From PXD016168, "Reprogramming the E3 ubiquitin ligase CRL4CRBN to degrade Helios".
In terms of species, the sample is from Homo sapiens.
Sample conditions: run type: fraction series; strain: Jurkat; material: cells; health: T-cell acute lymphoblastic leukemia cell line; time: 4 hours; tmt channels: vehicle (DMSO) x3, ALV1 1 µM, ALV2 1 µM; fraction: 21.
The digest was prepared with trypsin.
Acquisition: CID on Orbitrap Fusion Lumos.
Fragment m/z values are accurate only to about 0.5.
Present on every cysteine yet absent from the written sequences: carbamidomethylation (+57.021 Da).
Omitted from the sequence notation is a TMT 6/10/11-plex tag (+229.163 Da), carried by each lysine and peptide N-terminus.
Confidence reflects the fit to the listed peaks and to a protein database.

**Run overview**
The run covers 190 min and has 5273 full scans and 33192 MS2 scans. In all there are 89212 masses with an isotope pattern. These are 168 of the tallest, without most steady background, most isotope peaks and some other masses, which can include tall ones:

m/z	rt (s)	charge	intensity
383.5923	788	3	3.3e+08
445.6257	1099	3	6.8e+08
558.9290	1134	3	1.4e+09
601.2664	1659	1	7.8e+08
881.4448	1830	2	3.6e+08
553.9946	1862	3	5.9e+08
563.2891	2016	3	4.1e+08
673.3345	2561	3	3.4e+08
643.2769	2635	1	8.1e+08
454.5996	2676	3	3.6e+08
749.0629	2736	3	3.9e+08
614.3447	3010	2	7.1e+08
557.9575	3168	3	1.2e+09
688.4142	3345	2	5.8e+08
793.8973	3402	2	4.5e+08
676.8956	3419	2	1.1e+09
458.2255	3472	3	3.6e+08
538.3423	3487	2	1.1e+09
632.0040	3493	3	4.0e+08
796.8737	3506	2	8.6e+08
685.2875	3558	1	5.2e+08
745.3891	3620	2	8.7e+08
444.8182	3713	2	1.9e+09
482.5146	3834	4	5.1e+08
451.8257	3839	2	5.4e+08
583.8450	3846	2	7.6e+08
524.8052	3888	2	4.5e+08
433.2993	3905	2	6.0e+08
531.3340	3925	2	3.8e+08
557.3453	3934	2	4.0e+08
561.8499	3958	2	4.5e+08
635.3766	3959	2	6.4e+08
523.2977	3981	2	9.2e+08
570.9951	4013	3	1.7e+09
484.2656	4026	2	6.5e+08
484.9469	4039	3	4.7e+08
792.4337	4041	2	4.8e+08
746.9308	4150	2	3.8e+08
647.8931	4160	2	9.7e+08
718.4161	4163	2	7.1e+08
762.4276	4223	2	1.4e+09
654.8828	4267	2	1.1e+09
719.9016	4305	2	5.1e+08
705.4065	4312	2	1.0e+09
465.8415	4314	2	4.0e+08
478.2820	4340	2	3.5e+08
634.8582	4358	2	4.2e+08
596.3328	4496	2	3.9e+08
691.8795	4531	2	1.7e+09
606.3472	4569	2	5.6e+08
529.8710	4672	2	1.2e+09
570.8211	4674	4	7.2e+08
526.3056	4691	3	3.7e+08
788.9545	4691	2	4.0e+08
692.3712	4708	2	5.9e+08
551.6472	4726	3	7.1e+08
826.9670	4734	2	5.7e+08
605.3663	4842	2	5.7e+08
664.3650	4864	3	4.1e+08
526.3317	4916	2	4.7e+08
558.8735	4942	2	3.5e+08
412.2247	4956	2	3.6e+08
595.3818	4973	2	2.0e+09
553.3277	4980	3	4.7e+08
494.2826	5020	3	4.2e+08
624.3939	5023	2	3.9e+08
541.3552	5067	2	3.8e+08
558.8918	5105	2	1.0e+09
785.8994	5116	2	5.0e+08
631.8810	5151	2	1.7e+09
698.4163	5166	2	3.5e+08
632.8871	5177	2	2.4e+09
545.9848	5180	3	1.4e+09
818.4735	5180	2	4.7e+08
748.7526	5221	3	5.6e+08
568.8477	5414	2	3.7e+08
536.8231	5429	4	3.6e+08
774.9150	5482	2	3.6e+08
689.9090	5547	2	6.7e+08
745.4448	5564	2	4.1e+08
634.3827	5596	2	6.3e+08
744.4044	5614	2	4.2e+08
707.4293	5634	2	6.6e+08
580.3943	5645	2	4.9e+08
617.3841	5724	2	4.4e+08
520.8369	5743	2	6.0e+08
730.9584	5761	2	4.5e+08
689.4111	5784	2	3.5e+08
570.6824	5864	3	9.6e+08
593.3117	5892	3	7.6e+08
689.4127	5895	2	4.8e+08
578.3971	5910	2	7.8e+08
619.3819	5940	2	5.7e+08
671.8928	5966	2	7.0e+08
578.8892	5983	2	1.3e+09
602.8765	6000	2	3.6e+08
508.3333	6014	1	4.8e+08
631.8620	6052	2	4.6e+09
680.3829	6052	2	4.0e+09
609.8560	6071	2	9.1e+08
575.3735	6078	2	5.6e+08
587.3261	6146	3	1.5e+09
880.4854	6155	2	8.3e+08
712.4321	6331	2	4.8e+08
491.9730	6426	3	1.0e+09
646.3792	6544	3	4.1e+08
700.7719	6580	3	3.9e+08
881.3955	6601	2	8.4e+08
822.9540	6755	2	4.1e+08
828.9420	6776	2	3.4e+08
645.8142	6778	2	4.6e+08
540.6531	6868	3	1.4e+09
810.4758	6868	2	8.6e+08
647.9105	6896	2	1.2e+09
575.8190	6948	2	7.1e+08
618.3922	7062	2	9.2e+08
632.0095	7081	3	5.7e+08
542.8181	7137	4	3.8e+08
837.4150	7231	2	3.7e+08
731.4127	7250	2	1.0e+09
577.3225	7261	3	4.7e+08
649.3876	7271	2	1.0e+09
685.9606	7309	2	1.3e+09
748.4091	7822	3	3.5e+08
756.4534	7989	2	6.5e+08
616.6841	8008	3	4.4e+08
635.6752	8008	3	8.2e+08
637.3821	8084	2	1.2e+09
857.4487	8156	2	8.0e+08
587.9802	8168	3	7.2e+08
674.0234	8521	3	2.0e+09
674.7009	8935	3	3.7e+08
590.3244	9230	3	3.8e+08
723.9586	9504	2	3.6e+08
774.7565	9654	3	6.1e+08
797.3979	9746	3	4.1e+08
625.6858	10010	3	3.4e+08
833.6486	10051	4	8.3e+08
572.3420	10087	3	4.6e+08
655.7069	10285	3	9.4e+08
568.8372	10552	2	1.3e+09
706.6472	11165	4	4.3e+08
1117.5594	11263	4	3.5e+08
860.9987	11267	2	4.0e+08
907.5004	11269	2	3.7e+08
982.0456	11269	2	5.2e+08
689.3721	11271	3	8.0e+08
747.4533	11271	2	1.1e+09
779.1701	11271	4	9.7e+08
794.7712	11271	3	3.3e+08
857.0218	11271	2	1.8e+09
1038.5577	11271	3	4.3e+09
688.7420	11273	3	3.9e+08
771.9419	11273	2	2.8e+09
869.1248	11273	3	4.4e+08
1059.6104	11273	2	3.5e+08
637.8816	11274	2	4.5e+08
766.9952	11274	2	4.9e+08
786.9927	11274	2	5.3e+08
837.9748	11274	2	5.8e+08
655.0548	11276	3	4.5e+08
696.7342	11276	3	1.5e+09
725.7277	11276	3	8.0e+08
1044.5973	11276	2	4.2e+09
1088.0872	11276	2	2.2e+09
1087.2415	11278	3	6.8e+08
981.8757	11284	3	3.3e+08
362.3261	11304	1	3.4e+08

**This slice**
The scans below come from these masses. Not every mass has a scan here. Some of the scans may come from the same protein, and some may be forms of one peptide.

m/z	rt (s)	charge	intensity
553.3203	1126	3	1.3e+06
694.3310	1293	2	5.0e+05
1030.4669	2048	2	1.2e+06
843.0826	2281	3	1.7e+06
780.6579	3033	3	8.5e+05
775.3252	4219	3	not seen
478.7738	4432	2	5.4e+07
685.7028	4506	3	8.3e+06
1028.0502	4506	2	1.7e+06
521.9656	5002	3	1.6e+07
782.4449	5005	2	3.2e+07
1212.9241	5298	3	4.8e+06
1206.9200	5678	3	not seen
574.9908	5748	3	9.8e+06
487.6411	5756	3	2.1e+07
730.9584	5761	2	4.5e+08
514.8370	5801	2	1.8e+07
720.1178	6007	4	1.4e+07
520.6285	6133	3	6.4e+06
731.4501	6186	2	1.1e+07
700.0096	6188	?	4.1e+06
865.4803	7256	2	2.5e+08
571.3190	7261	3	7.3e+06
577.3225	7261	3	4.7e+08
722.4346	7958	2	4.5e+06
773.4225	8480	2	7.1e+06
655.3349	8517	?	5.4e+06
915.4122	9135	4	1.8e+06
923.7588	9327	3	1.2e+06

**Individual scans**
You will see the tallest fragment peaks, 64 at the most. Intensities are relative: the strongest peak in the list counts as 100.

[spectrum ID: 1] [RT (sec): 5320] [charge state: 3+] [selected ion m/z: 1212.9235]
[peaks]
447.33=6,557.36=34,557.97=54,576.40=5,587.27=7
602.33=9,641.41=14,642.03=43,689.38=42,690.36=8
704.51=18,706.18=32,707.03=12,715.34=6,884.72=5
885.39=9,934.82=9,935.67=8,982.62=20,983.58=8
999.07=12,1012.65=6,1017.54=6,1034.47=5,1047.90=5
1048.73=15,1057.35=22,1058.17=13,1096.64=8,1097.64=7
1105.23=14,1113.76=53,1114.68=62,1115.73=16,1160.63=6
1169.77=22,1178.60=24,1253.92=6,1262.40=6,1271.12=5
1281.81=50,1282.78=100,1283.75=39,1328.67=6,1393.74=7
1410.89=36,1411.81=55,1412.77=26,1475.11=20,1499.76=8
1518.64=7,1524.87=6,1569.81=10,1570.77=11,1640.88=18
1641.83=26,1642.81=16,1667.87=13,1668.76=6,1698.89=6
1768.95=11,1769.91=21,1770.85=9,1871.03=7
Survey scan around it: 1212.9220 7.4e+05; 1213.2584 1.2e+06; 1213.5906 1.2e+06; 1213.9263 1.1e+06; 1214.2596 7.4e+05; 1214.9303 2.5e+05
Best candidate: GEGESPPVN(deam)GTDEAAGATGDAIEPAPPSQGAEAK
Match probability: 55%
Lower-ranked matches: GEGESPPVNGTDEAAGATGDAIEPAPPSQ(deam)GAEAK (confidence 30%)
Localization is not certain.
Source protein: MARCKS-related protein (MARCKSL1, P49006)
Interpreted peaks (top candidate):
* 447.33 = y(2)
* 576.40 = y(3)
* 704.51 = y(5)
* 1113.76 = y(9)
* 557.36 = y(9)²⁺
* 1281.81 = y(11)
* 641.41 = y(11)²⁺
* 1410.89 = y(12)
* 706.18 = y(12)²⁺
* 934.82 = y(17)²⁺
* 1034.47 = y(20)²⁺
* 1475.11 = y(29)²⁺
* 1518.64 = y(30)²⁺
* 602.33 = b(4)
* 689.38 = b(5)
* 982.62 = b(8)
* 1097.64 = b(9)
* 1499.76 = b(13)
* 1570.77 = b(14)
* 1641.83 = b(15)
* 1698.89 = b(16)
* 1769.91 = b(17)
* 885.39 = b(17)²⁺
* 1871.03 = b(18)
* 1057.35 = b(21)²⁺
* 1178.60 = b(23)²⁺
* 1096.64 = y(9)-NH3
* 1393.74 = y(12)-NH3
* 1048.73 = b(21)-H2O²⁺
* 1105.23 = b(22)-H2O²⁺
* 1169.77 = b(23)-H2O²⁺
* 1253.92 = b(25)-H2O²⁺
* 690.36 = b(5) iso1
* 983.58 = b(8) iso1
* 1642.81 = b(15) iso1
* 1770.85 = b(17) iso1

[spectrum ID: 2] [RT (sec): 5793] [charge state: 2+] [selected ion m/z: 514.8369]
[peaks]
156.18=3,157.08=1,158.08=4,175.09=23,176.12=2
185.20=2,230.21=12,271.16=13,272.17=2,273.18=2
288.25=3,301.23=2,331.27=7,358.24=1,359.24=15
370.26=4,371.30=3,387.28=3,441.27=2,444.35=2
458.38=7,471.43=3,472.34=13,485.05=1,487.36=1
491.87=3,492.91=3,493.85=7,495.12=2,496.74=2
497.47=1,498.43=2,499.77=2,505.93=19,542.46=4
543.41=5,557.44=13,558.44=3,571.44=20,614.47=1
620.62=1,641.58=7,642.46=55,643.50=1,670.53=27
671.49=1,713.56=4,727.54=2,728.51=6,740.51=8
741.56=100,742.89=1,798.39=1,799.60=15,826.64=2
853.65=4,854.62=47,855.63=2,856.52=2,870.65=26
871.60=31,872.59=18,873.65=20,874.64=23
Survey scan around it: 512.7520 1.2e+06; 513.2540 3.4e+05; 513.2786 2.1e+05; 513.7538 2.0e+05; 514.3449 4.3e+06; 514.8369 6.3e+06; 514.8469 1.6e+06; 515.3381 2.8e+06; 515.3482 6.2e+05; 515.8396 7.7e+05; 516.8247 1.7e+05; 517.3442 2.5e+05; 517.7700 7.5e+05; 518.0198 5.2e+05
Best candidate: ELVAVLR
Match probability: 99%
Source protein: Polyamine-modulated factor 1 (PMF1, Q6P1K2)
Interpreted peaks:
* 175.09 = y(1)
* 288.25 = y(2)
* 387.28 = y(3)
* 458.38 = y(4)
* 557.44 = y(5)
* 670.53 = y(6)
* 359.24 = b(1)
* 472.34 = b(2)
* 571.44 = b(3)
* 642.46 = b(4)
* 741.56 = b(5)
* 854.62 = b(6)
* 158.08 = y(1)-NH3
* 271.16 = y(2)-NH3
* 370.26 = y(3)-NH3
* 331.27 = a(1)
* 543.41 = a(3)
* 713.56 = a(5)
* 826.64 = a(6)
* 505.93 = precursor-H2O²⁺
* 558.44 = y(5) iso1
* 643.50 = b(4) iso1
* 671.49 = y(6) iso1
* 855.63 = b(6) iso1

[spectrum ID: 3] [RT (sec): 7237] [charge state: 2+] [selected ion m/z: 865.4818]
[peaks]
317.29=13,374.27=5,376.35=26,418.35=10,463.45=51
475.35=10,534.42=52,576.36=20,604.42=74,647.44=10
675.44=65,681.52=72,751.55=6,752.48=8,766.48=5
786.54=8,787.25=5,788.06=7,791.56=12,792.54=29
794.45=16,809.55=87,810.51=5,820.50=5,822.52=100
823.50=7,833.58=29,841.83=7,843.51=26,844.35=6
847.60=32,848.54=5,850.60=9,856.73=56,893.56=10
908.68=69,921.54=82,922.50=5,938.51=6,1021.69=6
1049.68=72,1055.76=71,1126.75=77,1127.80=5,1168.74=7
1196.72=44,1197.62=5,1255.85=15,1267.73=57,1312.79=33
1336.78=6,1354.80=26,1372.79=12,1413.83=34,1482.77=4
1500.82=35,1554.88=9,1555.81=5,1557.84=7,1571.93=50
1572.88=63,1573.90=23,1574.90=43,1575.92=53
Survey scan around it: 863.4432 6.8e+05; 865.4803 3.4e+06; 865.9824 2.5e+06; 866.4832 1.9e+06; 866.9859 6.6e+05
Best candidate: STGEAFVQFASK
Match probability: 99%
Source protein: Heterogeneous nuclear ribonucleoprotein H3 (HNRNPH3, P31942)
Interpreted peaks:
* 376.35 = y(1)
* 463.45 = y(2)
* 534.42 = y(3)
* 681.52 = y(4)
* 809.55 = y(5)
* 908.68 = y(6)
* 1055.76 = y(7)
* 1126.75 = y(8)
* 1255.85 = y(9)
* 1312.79 = y(10)
* 1413.83 = y(11)
* 317.29 = b(1)
* 418.35 = b(2)
* 475.35 = b(3)
* 604.42 = b(4)
* 675.44 = b(5)
* 822.52 = b(6)
* 921.54 = b(7)
* 1049.68 = b(8)
* 1196.72 = b(9)
* 1267.73 = b(10)
* 1354.80 = b(11)
* 791.56 = y(5)-H2O
* 792.54 = y(5)-NH3
* 1336.78 = b(11)-H2O
* 576.36 = a(4)
* 647.44 = a(5)
* 794.45 = a(6)
* 893.56 = a(7)
* 1021.69 = a(8)
* 1168.74 = a(9)
* 856.73 = precursor-H2O²⁺
* 810.51 = y(5) iso1
* 823.50 = b(6) iso1
* 922.50 = b(7) iso1
* 1127.80 = y(8) iso1
* 1197.62 = b(9) iso1

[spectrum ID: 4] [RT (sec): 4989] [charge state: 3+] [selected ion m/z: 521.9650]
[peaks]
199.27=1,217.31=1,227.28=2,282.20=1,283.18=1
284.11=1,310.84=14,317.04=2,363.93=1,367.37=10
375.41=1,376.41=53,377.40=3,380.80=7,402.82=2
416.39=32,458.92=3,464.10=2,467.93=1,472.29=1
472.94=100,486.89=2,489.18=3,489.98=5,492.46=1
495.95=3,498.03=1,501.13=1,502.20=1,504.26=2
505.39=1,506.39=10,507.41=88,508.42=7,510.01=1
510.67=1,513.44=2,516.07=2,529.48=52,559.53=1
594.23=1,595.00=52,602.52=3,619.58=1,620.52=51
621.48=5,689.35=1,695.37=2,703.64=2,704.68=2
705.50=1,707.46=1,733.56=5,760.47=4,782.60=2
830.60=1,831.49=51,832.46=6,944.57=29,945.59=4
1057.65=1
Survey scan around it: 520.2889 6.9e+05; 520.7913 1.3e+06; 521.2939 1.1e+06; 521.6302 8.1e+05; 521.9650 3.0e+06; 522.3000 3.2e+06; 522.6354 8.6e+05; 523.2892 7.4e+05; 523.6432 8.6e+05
Best candidate: ETDNAAIIMK
Match probability: 99%
Source protein: Glia maturation factor gamma (GMFG, O60234)
Interpreted peaks:
* 376.41 = y(1)
* 507.41 = y(2)
* 620.52 = y(3)
* 310.84 = y(3)²⁺
* 733.56 = y(4)
* 367.37 = y(4)²⁺
* 760.47 = b(5)
* 380.80 = b(5)²⁺
* 831.49 = b(6)
* 416.39 = b(6)²⁺
* 944.57 = b(7)
* 472.94 = b(7)²⁺
* 529.48 = b(8)²⁺
* 595.00 = b(9)²⁺
* 602.52 = y(3)-H2O
* 377.40 = y(1) iso1
* 508.42 = y(2) iso1
* 621.48 = y(3) iso1
* 832.46 = b(6) iso1
* 945.59 = b(7) iso1

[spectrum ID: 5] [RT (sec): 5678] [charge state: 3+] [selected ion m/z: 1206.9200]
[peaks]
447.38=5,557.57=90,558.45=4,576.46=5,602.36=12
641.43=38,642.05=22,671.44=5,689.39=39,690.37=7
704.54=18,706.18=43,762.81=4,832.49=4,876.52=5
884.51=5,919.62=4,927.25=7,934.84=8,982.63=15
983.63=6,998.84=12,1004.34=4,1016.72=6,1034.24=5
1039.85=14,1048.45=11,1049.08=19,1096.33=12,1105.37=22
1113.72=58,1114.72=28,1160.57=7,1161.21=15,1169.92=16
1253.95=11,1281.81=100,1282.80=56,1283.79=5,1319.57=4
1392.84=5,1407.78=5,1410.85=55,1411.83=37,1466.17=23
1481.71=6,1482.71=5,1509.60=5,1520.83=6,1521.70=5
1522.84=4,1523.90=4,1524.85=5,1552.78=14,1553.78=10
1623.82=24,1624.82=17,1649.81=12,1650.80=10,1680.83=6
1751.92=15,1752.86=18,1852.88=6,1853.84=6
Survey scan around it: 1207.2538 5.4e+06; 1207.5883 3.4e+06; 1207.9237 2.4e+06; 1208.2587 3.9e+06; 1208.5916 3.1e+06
Best candidate: GEGESPPVN(-nh3)GTDEAAGATGDAIEPAPPSQGAEAK
Match probability: 65%
Source protein: MARCKS-related protein (MARCKSL1, P49006), if the peptide is right
Interpreted peaks:
* 447.38 = y(2)
* 576.46 = y(3)
* 704.54 = y(5)
* 832.49 = y(6)
* 919.62 = y(7)
* 1016.72 = y(8)
* 1113.72 = y(9)
* 557.57 = y(9)²⁺
* 1281.81 = y(11)
* 641.43 = y(11)²⁺
* 1410.85 = y(12)
* 706.18 = y(12)²⁺
* 1523.90 = y(13)
* 934.84 = y(17)²⁺
* 998.84 = y(19)²⁺
* 1034.24 = y(20)²⁺
* 1466.17 = y(29)²⁺
* 1509.60 = y(30)²⁺
* 602.36 = b(4)
* 689.39 = b(5)
* 982.63 = b(8)
* 1481.71 = b(13)
* 1552.78 = b(14)
* 1623.82 = b(15)
* 1680.83 = b(16)
* 1751.92 = b(17)
* 876.52 = b(17)²⁺
* 1852.88 = b(18)
* 927.25 = b(18)²⁺
* 1048.45 = b(21)²⁺
* 1105.37 = b(22)²⁺
* 1169.92 = b(23)²⁺
* 1253.95 = b(25)²⁺
* 1392.84 = y(12)-H2O
* 671.44 = b(5)-H2O
* 1039.85 = b(21)-H2O²⁺
* 1096.33 = b(22)-H2O²⁺
* 1160.57 = b(23)-H2O²⁺
* 1524.85 = a(14)
* 690.37 = b(5) iso1
* 983.63 = b(8) iso1
* 1114.72 = y(9) iso1
* 1282.80 = y(11) iso1
* 1411.83 = y(12) iso1
* 1482.71 = b(13) iso1
* 1553.78 = b(14) iso1
* 1624.82 = b(15) iso1
* 1752.86 = b(17) iso1
* 1853.84 = b(18) iso1

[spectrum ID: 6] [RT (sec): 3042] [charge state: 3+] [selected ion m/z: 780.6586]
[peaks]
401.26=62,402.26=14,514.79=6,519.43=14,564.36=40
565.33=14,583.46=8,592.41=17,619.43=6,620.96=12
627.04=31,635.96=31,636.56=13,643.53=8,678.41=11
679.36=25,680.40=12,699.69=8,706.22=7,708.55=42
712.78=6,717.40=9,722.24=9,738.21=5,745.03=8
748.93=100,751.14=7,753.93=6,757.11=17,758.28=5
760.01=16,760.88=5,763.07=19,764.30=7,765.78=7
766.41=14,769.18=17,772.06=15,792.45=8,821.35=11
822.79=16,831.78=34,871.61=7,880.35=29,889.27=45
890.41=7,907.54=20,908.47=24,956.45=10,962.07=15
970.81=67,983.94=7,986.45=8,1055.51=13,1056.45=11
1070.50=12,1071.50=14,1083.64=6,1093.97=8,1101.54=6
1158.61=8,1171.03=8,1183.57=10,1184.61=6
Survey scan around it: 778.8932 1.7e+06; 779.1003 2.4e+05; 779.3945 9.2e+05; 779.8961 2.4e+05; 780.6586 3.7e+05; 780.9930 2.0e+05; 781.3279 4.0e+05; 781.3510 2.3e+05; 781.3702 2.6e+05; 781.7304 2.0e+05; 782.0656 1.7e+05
Best candidate: DSCNDSM(ox)QSYDLDYPER
Match probability: 99%
Source protein: Protein unc-13 homolog B (UNC13B, O14795)
Interpreted peaks:
* 401.26 = y(3)
* 564.36 = y(4)
* 679.36 = y(5)
* 792.45 = y(6)
* 907.54 = y(7)
* 1070.50 = y(8)
* 643.53 = y(10)²⁺
* 821.35 = b(5)
* 908.47 = b(6)
* 1055.51 = b(7)
* 1183.57 = b(8)
* 635.96 = b(9)²⁺
* 831.78 = b(12)²⁺
* 889.27 = b(13)²⁺
* 970.81 = b(14)²⁺
* 1083.64 = b(16)²⁺
* 583.46 = b(8)-H2O²⁺
* 627.04 = b(9)-H2O²⁺
* 708.55 = b(10)-H2O²⁺
* 678.41 = a(4)
* 592.41 = b(3) or b(8)²⁺
* 402.26 = y(3) iso1
* 565.33 = y(4) iso1
* 680.40 = y(5) iso1
* 1056.45 = b(7) iso1
* 1184.61 = b(8) iso1

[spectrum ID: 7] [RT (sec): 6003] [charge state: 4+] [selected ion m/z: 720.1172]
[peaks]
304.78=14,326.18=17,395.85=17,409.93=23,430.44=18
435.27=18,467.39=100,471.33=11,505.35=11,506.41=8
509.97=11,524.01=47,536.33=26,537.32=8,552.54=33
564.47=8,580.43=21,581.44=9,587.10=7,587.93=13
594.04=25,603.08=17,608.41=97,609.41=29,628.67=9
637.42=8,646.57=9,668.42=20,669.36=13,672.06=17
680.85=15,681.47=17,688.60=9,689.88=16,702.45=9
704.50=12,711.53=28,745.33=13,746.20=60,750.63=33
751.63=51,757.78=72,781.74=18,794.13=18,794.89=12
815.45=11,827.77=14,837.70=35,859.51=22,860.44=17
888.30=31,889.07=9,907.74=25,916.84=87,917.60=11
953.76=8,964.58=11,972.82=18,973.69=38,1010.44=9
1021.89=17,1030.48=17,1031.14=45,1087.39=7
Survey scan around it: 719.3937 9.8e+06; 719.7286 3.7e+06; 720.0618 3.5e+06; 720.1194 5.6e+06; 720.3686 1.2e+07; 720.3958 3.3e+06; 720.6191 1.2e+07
Best candidate: GPSHPLDLGTSSPNTSQIHWTPYR
Match probability: 99%
Source protein: Vinexin (SORBS3, O60504)
Interpreted peaks:
* 435.27 = y(3)
* 536.33 = y(4)
* 859.51 = y(6)
* 430.44 = y(6)²⁺
* 750.63 = y(12)²⁺
* 794.13 = y(13)²⁺
* 837.70 = y(14)²⁺
* 888.30 = y(15)²⁺
* 916.84 = y(16)²⁺
* 1030.48 = y(18)²⁺
* 1087.39 = y(19)²⁺
* 757.78 = y(20)³⁺
* 471.33 = b(3)
* 608.41 = b(4)
* 304.78 = b(4)²⁺
* 409.93 = b(6)²⁺
* 467.39 = b(7)²⁺
* 524.01 = b(8)²⁺
* 552.54 = b(9)²⁺
* 603.08 = b(10)²⁺
* 646.57 = b(11)²⁺
* 689.88 = b(12)²⁺
* 953.76 = b(17)²⁺
* 1010.44 = b(18)²⁺
* 704.50 = y(5)-H2O
* 537.32 = y(4) iso1
* 609.41 = b(4) iso1

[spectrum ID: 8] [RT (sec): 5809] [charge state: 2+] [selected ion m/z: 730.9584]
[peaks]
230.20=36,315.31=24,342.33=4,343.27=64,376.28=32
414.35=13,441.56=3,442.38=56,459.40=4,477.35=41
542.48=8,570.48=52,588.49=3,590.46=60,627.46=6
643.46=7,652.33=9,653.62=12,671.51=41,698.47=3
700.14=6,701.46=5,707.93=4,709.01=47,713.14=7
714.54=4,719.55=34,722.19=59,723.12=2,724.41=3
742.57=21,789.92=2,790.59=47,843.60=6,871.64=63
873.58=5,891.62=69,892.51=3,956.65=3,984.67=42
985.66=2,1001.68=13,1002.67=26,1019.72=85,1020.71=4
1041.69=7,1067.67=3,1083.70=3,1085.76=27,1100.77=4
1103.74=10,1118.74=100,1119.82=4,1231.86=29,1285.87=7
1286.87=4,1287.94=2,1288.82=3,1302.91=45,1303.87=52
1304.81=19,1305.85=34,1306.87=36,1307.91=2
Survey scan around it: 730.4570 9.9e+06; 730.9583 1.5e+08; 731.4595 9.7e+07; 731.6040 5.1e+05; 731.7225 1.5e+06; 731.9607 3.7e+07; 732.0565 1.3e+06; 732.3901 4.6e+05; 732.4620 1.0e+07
Best candidate: LVQTAELTK
Match probability: 99%
Source protein: Glia maturation factor beta (GMFB, P60983) (or a close relative)
Interpreted peaks:
* 376.28 = y(1)
* 477.35 = y(2)
* 590.46 = y(3)
* 719.55 = y(4)
* 790.59 = y(5)
* 891.62 = y(6)
* 1019.72 = y(7)
* 1118.74 = y(8)
* 343.27 = b(1)
* 442.38 = b(2)
* 570.48 = b(3)
* 671.51 = b(4)
* 742.57 = b(5)
* 871.64 = b(6)
* 984.67 = b(7)
* 1085.76 = b(8)
* 459.40 = y(2)-H2O
* 701.46 = y(4)-H2O
* 873.58 = y(6)-H2O
* 1001.68 = y(7)-H2O
* 1002.67 = y(7)-NH3
* 1100.77 = y(8)-H2O
* 653.62 = b(4)-H2O
* 1067.67 = b(8)-H2O
* 315.31 = a(1)
* 414.35 = a(2)
* 542.48 = a(3)
* 643.46 = a(4)
* 714.54 = a(5)
* 843.60 = a(6)
* 956.65 = a(7)
* 722.19 = precursor-H2O²⁺
* 892.51 = y(6) iso1
* 985.66 = b(7) iso1
* 1020.71 = y(7) iso1
* 1119.82 = y(8) iso1

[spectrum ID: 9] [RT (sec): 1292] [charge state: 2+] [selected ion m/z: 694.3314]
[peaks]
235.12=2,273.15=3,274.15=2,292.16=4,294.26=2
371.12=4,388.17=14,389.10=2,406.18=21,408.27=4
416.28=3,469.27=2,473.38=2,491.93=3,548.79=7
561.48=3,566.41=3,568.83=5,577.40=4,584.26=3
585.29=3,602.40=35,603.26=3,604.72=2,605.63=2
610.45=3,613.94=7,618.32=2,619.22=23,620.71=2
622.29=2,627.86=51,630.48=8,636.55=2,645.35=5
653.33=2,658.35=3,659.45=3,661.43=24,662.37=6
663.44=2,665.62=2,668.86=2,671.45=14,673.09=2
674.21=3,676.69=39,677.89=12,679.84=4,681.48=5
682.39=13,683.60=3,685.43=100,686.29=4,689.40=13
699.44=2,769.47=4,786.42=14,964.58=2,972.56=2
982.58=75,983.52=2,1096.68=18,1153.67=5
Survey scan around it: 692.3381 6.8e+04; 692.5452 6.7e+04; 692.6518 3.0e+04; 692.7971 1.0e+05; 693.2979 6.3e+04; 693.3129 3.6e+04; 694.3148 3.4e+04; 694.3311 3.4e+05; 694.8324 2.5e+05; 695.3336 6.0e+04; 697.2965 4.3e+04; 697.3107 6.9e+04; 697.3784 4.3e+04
Best candidate: GEGESPPVNGTD
Match probability: 99%
Source protein: MARCKS-related protein (MARCKSL1, P49006)
Interpreted peaks:
* 235.12 = y(2)
* 292.16 = y(3)
* 406.18 = y(4)
* 972.56 = y(10)
* 416.28 = b(2)
* 689.40 = b(5)
* 982.58 = b(8)
* 1096.68 = b(9)
* 1153.67 = b(10)
* 681.48 = y(7)-H2O
* 682.39 = y(7)-NH3
* 671.45 = b(5)-H2O
* 964.58 = b(8)-H2O
* 661.43 = a(5)
* 388.17 = y(4)-H2O or a(2)
* 602.40 = b(4) or y(6)
* 786.42 = y(8) or b(6)
* 685.43 = precursor-H2O²⁺
* 983.52 = b(8) iso1

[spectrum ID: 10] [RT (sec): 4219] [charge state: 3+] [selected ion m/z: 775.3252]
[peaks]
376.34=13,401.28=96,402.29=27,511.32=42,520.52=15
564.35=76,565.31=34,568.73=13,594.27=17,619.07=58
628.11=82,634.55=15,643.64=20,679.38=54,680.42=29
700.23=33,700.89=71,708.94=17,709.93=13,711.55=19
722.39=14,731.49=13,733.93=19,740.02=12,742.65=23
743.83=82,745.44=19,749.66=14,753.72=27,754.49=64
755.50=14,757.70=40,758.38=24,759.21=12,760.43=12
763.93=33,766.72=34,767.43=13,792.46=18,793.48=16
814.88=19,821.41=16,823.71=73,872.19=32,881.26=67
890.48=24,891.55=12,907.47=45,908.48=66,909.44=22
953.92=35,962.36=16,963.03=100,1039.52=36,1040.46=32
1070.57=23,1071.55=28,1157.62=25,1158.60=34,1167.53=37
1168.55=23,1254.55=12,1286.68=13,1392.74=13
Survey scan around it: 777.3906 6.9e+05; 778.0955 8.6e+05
Against scan 6, this peptide measures about 16.00 Da lighter. Recurring here: scan 6's b(6), y(3), y(4), y(5), y(6), y(7), y(8) and y(10)²⁺. Shifted by that mass, divided by the ion's charge: that scan's b(7) to 1039.52, b(8) to 1167.53, b(9)²⁺ to 628.11, b(12)²⁺ to 823.71, b(13)²⁺ to 881.26.
Best candidate: DSCNDSMQSYDLDYPER
Match probability: 99%
Source protein: Protein unc-13 homolog B (UNC13B, O14795)
Interpreted peaks:
* 401.28 = y(3)
* 564.35 = y(4)
* 679.38 = y(5)
* 792.46 = y(6)
* 907.47 = y(7)
* 1070.57 = y(8)
* 1157.62 = y(9)
* 643.64 = y(10)²⁺
* 708.94 = y(11)²⁺
* 821.41 = b(5)
* 908.48 = b(6)
* 1039.52 = b(7)
* 1167.53 = b(8)
* 1254.55 = b(9)
* 628.11 = b(9)²⁺
* 766.72 = b(11)²⁺
* 823.71 = b(12)²⁺
* 881.26 = b(13)²⁺
* 962.36 = b(14)²⁺
* 634.55 = y(10)-H2O²⁺
* 890.48 = y(7)-NH3 or b(6)-H2O
* 402.29 = y(3) iso1
* 565.31 = y(4) iso1
* 680.42 = y(5) iso1
* 909.44 = b(6) iso1
* 1168.55 = b(8) iso1

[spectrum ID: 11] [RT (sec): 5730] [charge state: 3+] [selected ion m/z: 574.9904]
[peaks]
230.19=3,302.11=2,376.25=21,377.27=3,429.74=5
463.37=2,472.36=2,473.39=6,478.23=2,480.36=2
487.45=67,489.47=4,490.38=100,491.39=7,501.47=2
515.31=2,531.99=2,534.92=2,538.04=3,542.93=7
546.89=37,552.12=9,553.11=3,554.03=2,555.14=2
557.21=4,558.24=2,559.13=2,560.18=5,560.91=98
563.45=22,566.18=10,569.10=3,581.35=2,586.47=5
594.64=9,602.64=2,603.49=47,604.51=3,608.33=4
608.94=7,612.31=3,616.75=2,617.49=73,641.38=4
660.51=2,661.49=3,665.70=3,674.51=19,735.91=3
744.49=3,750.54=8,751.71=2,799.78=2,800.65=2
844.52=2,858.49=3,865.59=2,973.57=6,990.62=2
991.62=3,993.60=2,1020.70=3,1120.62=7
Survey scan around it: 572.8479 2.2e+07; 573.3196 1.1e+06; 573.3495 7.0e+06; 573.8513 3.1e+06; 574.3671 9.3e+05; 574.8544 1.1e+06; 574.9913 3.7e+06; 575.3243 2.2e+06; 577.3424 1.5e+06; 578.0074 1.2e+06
Best candidate: HLTYNDFINK
Match probability: 99%
Source protein: DNA topoisomerase 2-beta (TOP2B, Q02880)
Interpreted peaks:
* 376.25 = y(1)
* 490.38 = y(2)
* 603.49 = y(3)
* 750.54 = y(4)
* 865.59 = y(5)
* 480.36 = b(2)
* 581.35 = b(3)
* 744.49 = b(4)
* 858.49 = b(5)
* 429.74 = b(5)²⁺
* 973.57 = b(6)
* 487.45 = b(6)²⁺
* 1120.62 = b(7)
* 560.91 = b(7)²⁺
* 617.49 = b(8)²⁺
* 674.51 = b(9)²⁺
* 473.39 = y(2)-NH3
* 586.47 = y(3)-NH3
* 563.45 = b(3)-H2O
* 552.12 = b(7)-H2O²⁺
* 377.27 = y(1) iso1
* 491.39 = y(2) iso1
* 604.51 = y(3) iso1
* 751.71 = y(4) iso1

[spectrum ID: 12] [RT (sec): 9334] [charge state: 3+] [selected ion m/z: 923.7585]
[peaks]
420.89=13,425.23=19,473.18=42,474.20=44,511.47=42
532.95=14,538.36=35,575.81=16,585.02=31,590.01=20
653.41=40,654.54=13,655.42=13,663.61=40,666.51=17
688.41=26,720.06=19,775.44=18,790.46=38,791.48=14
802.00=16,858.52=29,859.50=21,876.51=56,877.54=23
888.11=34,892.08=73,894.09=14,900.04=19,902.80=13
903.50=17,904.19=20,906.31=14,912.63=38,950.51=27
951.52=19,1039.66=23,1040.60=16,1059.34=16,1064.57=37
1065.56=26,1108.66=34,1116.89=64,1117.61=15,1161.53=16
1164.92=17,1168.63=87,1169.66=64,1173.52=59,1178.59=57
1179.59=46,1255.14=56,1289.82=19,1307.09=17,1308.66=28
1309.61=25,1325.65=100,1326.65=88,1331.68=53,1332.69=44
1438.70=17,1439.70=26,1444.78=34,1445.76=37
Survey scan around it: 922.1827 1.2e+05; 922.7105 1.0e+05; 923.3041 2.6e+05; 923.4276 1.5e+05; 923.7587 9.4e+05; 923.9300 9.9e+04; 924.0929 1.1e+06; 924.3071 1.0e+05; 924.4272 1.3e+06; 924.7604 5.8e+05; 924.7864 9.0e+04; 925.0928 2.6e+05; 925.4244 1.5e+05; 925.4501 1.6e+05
Best candidate: ACLNSTYEYIFNNCHDLYSR
Match probability: 99%
Source protein: Protein unc-13 homolog B (UNC13B, O14795)
Interpreted peaks:
* 425.23 = y(3)
* 538.36 = y(4)
* 653.41 = y(5)
* 790.46 = y(6)
* 950.51 = y(7)
* 1064.57 = y(8)
* 532.95 = y(8)²⁺
* 1178.59 = y(9)
* 590.01 = y(9)²⁺
* 1325.65 = y(10)
* 663.61 = y(10)²⁺
* 1438.70 = y(11)
* 720.06 = y(11)²⁺
* 688.41 = b(4)
* 775.44 = b(5)
* 876.51 = b(6)
* 1039.66 = b(7)
* 1168.63 = b(8)
* 1331.68 = b(9)
* 666.51 = b(9)²⁺
* 1444.78 = b(10)
* 1059.34 = b(15)²⁺
* 1116.89 = b(16)²⁺
* 1173.52 = b(17)²⁺
* 1161.53 = y(9)-NH3
* 1308.66 = y(10)-NH3
* 858.52 = b(6)-H2O
* 654.54 = y(5) iso1
* 791.48 = y(6) iso1
* 877.54 = b(6) iso1
* 951.52 = y(7) iso1
* 1040.60 = b(7) iso1
* 1065.56 = y(8) iso1
* 1169.66 = b(8) iso1
* 1179.59 = y(9) iso1
* 1309.61 = y(10)-NH3 iso1
* 1326.65 = y(10) iso1
* 1332.69 = b(9) iso1
* 1445.76 = b(10) iso1

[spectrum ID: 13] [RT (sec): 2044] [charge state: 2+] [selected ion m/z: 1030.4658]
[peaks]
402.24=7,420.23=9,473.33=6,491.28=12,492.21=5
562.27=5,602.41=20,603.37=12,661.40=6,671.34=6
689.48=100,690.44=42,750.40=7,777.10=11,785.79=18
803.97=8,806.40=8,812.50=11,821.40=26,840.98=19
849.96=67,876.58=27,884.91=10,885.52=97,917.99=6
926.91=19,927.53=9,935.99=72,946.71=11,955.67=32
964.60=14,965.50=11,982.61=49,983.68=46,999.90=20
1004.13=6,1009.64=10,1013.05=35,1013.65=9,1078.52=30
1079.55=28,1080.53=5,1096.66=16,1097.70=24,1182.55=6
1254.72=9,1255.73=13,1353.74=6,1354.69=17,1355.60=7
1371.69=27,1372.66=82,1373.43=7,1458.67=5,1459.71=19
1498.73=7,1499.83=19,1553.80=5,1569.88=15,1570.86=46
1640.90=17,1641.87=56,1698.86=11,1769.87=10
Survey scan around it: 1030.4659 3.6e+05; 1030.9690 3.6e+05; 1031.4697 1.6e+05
Relative to scan 9, this peptide measures about 672.27 Da heavier. Recurring here: scan 9's b(5), b(8) and b(9). Moved by the same mass: that scan's y(4) to 1078.52 (y(12) here).
Best candidate: GEGESPPVNGTDEAAGATGD
Match probability: 90%
Source protein: MARCKS-related protein (MARCKSL1, P49006)
Interpreted peaks:
* 420.23 = y(5)
* 491.28 = y(6)
* 562.27 = y(7)
* 806.40 = y(9)
* 1078.52 = y(12)
* 1371.69 = y(15)
* 1458.67 = y(16)
* 602.41 = b(4)
* 689.48 = b(5)
* 982.61 = b(8)
* 1096.66 = b(9)
* 1254.72 = b(11)
* 1498.73 = b(13)
* 1569.88 = b(14)
* 1640.90 = b(15)
* 402.24 = y(5)-H2O
* 1353.74 = y(15)-H2O
* 1354.69 = y(15)-NH3
* 671.34 = b(5)-H2O
* 964.60 = b(8)-H2O
* 661.40 = a(5)
* 492.21 = y(6) iso1
* 690.44 = b(5) iso1
* 1355.60 = y(15)-NH3 iso1

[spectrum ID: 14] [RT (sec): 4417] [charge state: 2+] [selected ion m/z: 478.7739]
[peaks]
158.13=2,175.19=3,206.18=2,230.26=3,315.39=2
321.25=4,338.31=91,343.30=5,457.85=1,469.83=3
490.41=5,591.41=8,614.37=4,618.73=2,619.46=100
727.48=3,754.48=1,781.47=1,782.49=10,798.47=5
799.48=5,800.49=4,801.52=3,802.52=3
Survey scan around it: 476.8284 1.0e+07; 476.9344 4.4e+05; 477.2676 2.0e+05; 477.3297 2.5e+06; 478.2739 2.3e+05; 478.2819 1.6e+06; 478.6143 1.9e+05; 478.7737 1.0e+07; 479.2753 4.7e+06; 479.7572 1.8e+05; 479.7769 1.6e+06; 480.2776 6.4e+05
Best candidate: no reliable match

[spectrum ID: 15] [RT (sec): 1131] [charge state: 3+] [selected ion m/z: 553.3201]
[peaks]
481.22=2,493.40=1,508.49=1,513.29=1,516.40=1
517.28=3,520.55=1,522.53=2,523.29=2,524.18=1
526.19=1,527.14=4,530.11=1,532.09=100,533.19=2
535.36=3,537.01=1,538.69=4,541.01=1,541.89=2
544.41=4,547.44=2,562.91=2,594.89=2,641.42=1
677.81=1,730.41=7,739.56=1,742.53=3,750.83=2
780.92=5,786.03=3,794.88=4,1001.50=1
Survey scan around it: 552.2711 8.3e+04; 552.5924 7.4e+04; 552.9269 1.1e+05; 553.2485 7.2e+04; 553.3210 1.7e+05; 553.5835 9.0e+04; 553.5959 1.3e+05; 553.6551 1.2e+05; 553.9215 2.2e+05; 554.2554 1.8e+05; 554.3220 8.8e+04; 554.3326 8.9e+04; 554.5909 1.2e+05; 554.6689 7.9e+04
Best candidate: M(ox)NPSGVKPTPR
Match probability: 90%
Source protein: Kelch domain-containing protein 4 (KLHDC4, Q8TBB5)
Interpreted peaks:
* 594.89 = b(7)²⁺
* 742.53 = b(10)²⁺

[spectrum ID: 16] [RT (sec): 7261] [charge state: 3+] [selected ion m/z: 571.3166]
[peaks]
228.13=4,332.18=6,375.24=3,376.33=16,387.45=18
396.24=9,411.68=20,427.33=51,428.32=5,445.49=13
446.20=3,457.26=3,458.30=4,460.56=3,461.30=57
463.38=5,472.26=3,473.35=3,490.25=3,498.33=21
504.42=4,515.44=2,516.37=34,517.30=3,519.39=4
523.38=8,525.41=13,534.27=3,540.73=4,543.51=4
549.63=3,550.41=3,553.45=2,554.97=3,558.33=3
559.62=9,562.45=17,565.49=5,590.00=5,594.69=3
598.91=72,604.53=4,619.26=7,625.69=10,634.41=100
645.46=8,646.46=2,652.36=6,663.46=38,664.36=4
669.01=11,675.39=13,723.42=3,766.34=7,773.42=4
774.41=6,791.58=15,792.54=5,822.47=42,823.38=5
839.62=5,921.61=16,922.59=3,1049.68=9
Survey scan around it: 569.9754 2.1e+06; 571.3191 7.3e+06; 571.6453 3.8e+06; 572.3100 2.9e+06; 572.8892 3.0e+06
Best candidate: no reliable match

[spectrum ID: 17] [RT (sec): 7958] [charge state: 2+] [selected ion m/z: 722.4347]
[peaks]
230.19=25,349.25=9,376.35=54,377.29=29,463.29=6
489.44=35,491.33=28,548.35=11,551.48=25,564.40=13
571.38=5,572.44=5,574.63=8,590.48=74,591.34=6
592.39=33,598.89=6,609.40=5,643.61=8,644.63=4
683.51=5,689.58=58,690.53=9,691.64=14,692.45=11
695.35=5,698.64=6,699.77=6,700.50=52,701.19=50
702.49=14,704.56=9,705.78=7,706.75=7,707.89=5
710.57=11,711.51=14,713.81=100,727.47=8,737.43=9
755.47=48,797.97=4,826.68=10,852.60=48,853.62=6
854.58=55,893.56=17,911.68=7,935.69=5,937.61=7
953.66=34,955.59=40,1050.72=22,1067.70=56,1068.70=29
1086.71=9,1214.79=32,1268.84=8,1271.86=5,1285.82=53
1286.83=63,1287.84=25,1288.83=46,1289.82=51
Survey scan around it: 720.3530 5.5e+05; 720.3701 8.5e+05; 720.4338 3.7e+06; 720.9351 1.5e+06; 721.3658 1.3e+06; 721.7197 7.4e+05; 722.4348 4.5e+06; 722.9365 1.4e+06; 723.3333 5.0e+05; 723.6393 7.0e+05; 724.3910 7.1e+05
Best candidate: FNTYVTLK
Match probability: 99%
Source protein: Protein unc-13 homolog B (UNC13B, O14795) (or a close relative)
Interpreted peaks:
* 376.35 = y(1)
* 489.44 = y(2)
* 590.48 = y(3)
* 689.58 = y(4)
* 852.60 = y(5)
* 953.66 = y(6)
* 1067.70 = y(7)
* 377.29 = b(1)
* 491.33 = b(2)
* 592.39 = b(3)
* 755.47 = b(4)
* 854.58 = b(5)
* 955.59 = b(6)
* 1068.70 = b(7)
* 572.44 = y(3)-H2O
* 935.69 = y(6)-H2O
* 737.43 = b(4)-H2O
* 937.61 = b(6)-H2O
* 349.25 = a(1)
* 463.29 = a(2)
* 564.40 = a(3)
* 727.47 = a(4)
* 1050.72 = y(7)-NH3 or b(7)-H2O
* 713.81 = precursor-H2O²⁺
* 591.34 = y(3) iso1
* 690.53 = y(4) iso1
* 853.62 = y(5) iso1

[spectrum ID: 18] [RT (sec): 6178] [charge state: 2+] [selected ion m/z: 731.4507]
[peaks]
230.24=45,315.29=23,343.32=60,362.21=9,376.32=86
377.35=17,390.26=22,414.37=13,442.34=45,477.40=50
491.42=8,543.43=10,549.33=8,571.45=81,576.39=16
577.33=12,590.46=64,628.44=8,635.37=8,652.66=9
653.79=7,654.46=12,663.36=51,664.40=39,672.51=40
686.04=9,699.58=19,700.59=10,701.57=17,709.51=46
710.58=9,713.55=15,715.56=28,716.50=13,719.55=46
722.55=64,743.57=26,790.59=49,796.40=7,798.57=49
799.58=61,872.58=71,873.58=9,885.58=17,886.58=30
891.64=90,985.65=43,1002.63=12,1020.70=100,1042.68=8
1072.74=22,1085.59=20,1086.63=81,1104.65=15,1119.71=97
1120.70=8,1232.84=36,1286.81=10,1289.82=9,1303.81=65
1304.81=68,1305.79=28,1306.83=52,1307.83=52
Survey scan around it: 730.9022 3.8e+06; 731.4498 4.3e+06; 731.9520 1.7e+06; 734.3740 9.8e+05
Relative to scan 8, the neutral mass is about 0.98 Da heavier. Shared peaks include scan 8's b(1), b(2), y(1), y(2), y(3), y(4), y(5) and y(6).
Best candidate: LVQ(deam)TAELTK
Match probability: 99%
Source protein: Glia maturation factor beta (GMFB, P60983) (or a close relative)
Interpreted peaks:
* 376.32 = y(1)
* 477.40 = y(2)
* 590.46 = y(3)
* 719.55 = y(4)
* 790.59 = y(5)
* 891.64 = y(6)
* 1020.70 = y(7)
* 1119.71 = y(8)
* 343.32 = b(1)
* 442.34 = b(2)
* 571.45 = b(3)
* 672.51 = b(4)
* 743.57 = b(5)
* 872.58 = b(6)
* 985.65 = b(7)
* 1086.63 = b(8)
* 701.57 = y(4)-H2O
* 1002.63 = y(7)-H2O
* 654.46 = b(4)-H2O
* 315.29 = a(1)
* 414.37 = a(2)
* 543.43 = a(3)
* 715.56 = a(5)
* 722.55 = precursor-H2O²⁺
* 377.35 = y(1) iso1
* 1120.70 = y(8) iso1

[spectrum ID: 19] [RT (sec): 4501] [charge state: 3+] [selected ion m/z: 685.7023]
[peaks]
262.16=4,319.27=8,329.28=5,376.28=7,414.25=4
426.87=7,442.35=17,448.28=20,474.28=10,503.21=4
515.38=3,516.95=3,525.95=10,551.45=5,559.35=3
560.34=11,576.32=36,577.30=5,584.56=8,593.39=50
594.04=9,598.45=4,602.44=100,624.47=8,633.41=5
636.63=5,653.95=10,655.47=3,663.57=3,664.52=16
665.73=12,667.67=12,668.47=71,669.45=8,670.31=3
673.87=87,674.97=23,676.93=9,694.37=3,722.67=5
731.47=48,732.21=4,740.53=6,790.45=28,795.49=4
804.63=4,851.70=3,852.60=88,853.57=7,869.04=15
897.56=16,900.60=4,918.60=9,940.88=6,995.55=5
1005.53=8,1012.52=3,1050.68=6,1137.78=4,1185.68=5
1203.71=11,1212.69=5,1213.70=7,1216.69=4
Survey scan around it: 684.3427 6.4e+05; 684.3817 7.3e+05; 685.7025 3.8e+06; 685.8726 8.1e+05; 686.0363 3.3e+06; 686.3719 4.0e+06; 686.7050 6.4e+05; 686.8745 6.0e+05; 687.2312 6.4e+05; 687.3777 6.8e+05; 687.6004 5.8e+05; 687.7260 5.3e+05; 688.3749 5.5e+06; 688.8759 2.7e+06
Best candidate: VIPEPSPTSQTIQEGSR
Match probability: 99%
Source protein: Eukaryotic translation initiation factor 2D (EIF2D, P41214)
Interpreted peaks:
* 262.16 = y(2)
* 319.27 = y(3)
* 448.28 = y(4)
* 576.32 = y(5)
* 790.45 = y(7)
* 918.60 = y(8)
* 1005.53 = y(9)
* 503.21 = y(9)²⁺
* 1203.71 = y(11)
* 602.44 = y(11)²⁺
* 694.37 = y(13)²⁺
* 329.28 = b(1)
* 442.35 = b(2)
* 668.47 = b(4)
* 852.60 = b(6)
* 1050.68 = b(8)
* 525.95 = b(8)²⁺
* 1137.78 = b(9)
* 633.41 = b(10)²⁺
* 740.53 = b(12)²⁺
* 804.63 = b(13)²⁺
* 869.04 = b(14)²⁺
* 897.56 = b(15)²⁺
* 559.35 = y(5)-NH3
* 1185.68 = y(11)-H2O
* 593.39 = y(11)-H2O²⁺
* 516.95 = b(8)-H2O²⁺
* 560.34 = b(9)-H2O²⁺
* 624.47 = b(10)-H2O²⁺
* 731.47 = b(12)-H2O²⁺
* 795.49 = b(13)-H2O²⁺
* 577.30 = y(5) iso1
* 669.45 = b(4) iso1
* 853.57 = b(6) iso1

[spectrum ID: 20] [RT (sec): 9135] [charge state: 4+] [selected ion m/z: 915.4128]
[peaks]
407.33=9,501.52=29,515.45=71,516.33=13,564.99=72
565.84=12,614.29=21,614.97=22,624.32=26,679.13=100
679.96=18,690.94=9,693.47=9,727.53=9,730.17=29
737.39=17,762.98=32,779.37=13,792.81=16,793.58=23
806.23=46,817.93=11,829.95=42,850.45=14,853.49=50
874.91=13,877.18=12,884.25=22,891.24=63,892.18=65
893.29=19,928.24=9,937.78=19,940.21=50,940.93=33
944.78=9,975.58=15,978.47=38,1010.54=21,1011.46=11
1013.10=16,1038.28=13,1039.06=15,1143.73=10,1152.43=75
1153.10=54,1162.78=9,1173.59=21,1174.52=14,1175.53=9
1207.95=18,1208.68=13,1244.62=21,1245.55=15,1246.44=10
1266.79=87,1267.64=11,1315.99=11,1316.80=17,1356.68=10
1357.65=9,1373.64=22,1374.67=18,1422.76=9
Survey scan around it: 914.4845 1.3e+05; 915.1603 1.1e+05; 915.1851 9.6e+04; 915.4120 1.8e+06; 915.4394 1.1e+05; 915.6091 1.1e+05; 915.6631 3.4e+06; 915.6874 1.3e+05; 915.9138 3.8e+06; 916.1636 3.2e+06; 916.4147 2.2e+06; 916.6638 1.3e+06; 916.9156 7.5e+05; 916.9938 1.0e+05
Best candidate: DCNCLHVVEPMPVPGHDVEAYCLLCECR
Match probability: 99%
Source protein: Proton-transporting V-type ATPase complex assembly regulator TMEM9 (TMEM9, Q9P0T7)
Interpreted peaks:
* 624.32 = y(4)
* 737.39 = y(5)
* 850.45 = y(6)
* 1010.54 = y(7)
* 1173.59 = y(8)
* 1244.62 = y(9)
* 1373.64 = y(10)
* 940.21 = y(15)²⁺
* 1038.28 = y(17)²⁺
* 1152.43 = y(19)²⁺
* 779.37 = b(4)
* 515.45 = b(6)²⁺
* 564.99 = b(7)²⁺
* 1356.68 = b(9)
* 679.13 = b(9)²⁺
* 727.53 = b(10)²⁺
* 762.98 = b(18)³⁺
* 891.24 = b(13)²⁺ or y(14)²⁺
* 1011.46 = y(7) iso1
* 1174.52 = y(8) iso1
* 1245.55 = y(9) iso1
* 1357.65 = b(9) iso1
* 1374.67 = y(10) iso1

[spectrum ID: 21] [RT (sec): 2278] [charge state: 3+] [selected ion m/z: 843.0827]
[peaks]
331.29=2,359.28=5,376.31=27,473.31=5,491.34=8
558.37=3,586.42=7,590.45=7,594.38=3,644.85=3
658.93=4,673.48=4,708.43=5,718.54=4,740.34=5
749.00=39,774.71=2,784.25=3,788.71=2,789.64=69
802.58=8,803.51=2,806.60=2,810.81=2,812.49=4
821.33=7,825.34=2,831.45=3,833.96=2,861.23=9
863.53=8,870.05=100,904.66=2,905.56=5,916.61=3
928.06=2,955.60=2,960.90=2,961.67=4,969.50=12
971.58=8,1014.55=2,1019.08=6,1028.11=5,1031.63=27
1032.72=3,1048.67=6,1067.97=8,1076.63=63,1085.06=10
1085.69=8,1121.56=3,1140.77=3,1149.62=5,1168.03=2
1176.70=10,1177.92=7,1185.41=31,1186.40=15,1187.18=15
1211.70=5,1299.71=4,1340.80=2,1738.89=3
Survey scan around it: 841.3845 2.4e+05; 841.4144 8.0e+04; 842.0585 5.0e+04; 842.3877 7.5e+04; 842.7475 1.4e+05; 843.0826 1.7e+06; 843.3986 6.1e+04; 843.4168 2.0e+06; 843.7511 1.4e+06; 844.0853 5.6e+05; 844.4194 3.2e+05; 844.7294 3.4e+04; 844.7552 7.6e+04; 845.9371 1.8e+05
Best candidate: ENISENDREYSGDAQVDK
Match probability: 99%
Source protein: PHD finger protein 20 (PHF20, Q9BVI0)
Interpreted peaks:
* 376.31 = y(1)
* 491.34 = y(2)
* 590.45 = y(3)
* 718.54 = y(4)
* 789.64 = y(5)
* 904.66 = y(6)
* 961.67 = y(7)
* 1048.67 = y(8)
* 1211.70 = y(9)
* 1340.80 = y(10)
* 749.00 = y(11)²⁺
* 806.60 = y(12)²⁺
* 863.53 = y(13)²⁺
* 971.58 = y(15)²⁺
* 1028.11 = y(16)²⁺
* 1085.06 = y(17)²⁺
* 586.42 = b(3)
* 673.48 = b(4)
* 802.58 = b(5)
* 916.61 = b(6)
* 594.38 = b(8)²⁺
* 658.93 = b(9)²⁺
* 812.49 = b(12)²⁺
* 1738.89 = b(13)
* 870.05 = b(13)²⁺
* 905.56 = b(14)²⁺
* 969.50 = b(15)²⁺
* 1076.63 = b(17)²⁺
* 1299.71 = b(9)-NH3
* 861.23 = b(13)-H2O²⁺
* 331.29 = a(1)
* 558.37 = a(3)
* 1031.63 = b(7) or y(8)-NH3
* 1067.97 = b(17)-H2O²⁺ or b(17)-NH3²⁺
* 803.51 = b(5) iso1

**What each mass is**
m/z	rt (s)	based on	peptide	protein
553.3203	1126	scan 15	M(ox)NPSGVKPTPR	KLHDC4
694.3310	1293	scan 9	GEGESPPVNGTD	MARCKSL1
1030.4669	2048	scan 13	GEGESPPVNGTDEAAGATGD	MARCKSL1
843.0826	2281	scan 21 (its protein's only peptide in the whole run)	ENISENDREYSGDAQVDK	PHF20 (rests on one peptide)
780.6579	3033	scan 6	DSCNDSM(ox)QSYDLDYPER	UNC13B
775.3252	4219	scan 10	DSCNDSMQSYDLDYPER	UNC13B
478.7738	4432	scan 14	unknown	-
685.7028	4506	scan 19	VIPEPSPTSQTIQEGSR	EIF2D
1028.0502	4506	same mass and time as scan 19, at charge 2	VIPEPSPTSQTIQEGSR	EIF2D
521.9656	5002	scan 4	ETDNAAIIMK	GMFG
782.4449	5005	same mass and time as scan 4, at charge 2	ETDNAAIIMK	GMFG
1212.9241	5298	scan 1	GEGESPPVN(deam)GTDEAAGATGDAIEPAPPSQGAEAK (site uncertain)	MARCKSL1
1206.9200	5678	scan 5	GEGESPPVN(-nh3)GTDEAAGATGDAIEPAPPSQGAEAK (uncertain)	MARCKSL1, if the peptide is right
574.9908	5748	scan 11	HLTYNDFINK	TOP2B
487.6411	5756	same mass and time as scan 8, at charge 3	LVQTAELTK	GMFB (or a close relative)
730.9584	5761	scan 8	LVQTAELTK	GMFB (or a close relative)
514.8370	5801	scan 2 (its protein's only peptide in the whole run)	ELVAVLR	PMF1 (rests on one peptide)
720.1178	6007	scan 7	GPSHPLDLGTSSPNTSQIHWTPYR	SORBS3
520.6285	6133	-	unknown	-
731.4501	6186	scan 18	LVQ(deam)TAELTK	GMFB (or a close relative)
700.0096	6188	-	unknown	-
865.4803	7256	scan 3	STGEAFVQFASK	HNRNPH3
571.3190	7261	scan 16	unknown	-
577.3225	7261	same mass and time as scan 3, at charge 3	STGEAFVQFASK	HNRNPH3
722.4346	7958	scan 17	FNTYVTLK	UNC13B (or a close relative)
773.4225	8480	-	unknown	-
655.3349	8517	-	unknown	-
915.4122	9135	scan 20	DCNCLHVVEPMPVPGHDVEAYCLLCECR	TMEM9
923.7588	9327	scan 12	ACLNSTYEYIFNNCHDLYSR	UNC13B

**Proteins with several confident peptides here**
- Scans 1, 9 and 13: 3 peptides of MARCKS-related protein (MARCKSL1, P49006). These scans cover residues 44-77 of its 195 residues. Scan 5 may belong here too.
- Scans 6, 10, 12 and 17: 3 peptides of Protein unc-13 homolog B (UNC13B, O14795). These scans cover residues 20-27, 234-250 and 926-945 of its 1591 residues. 1 of the peptides could also come from a close relative.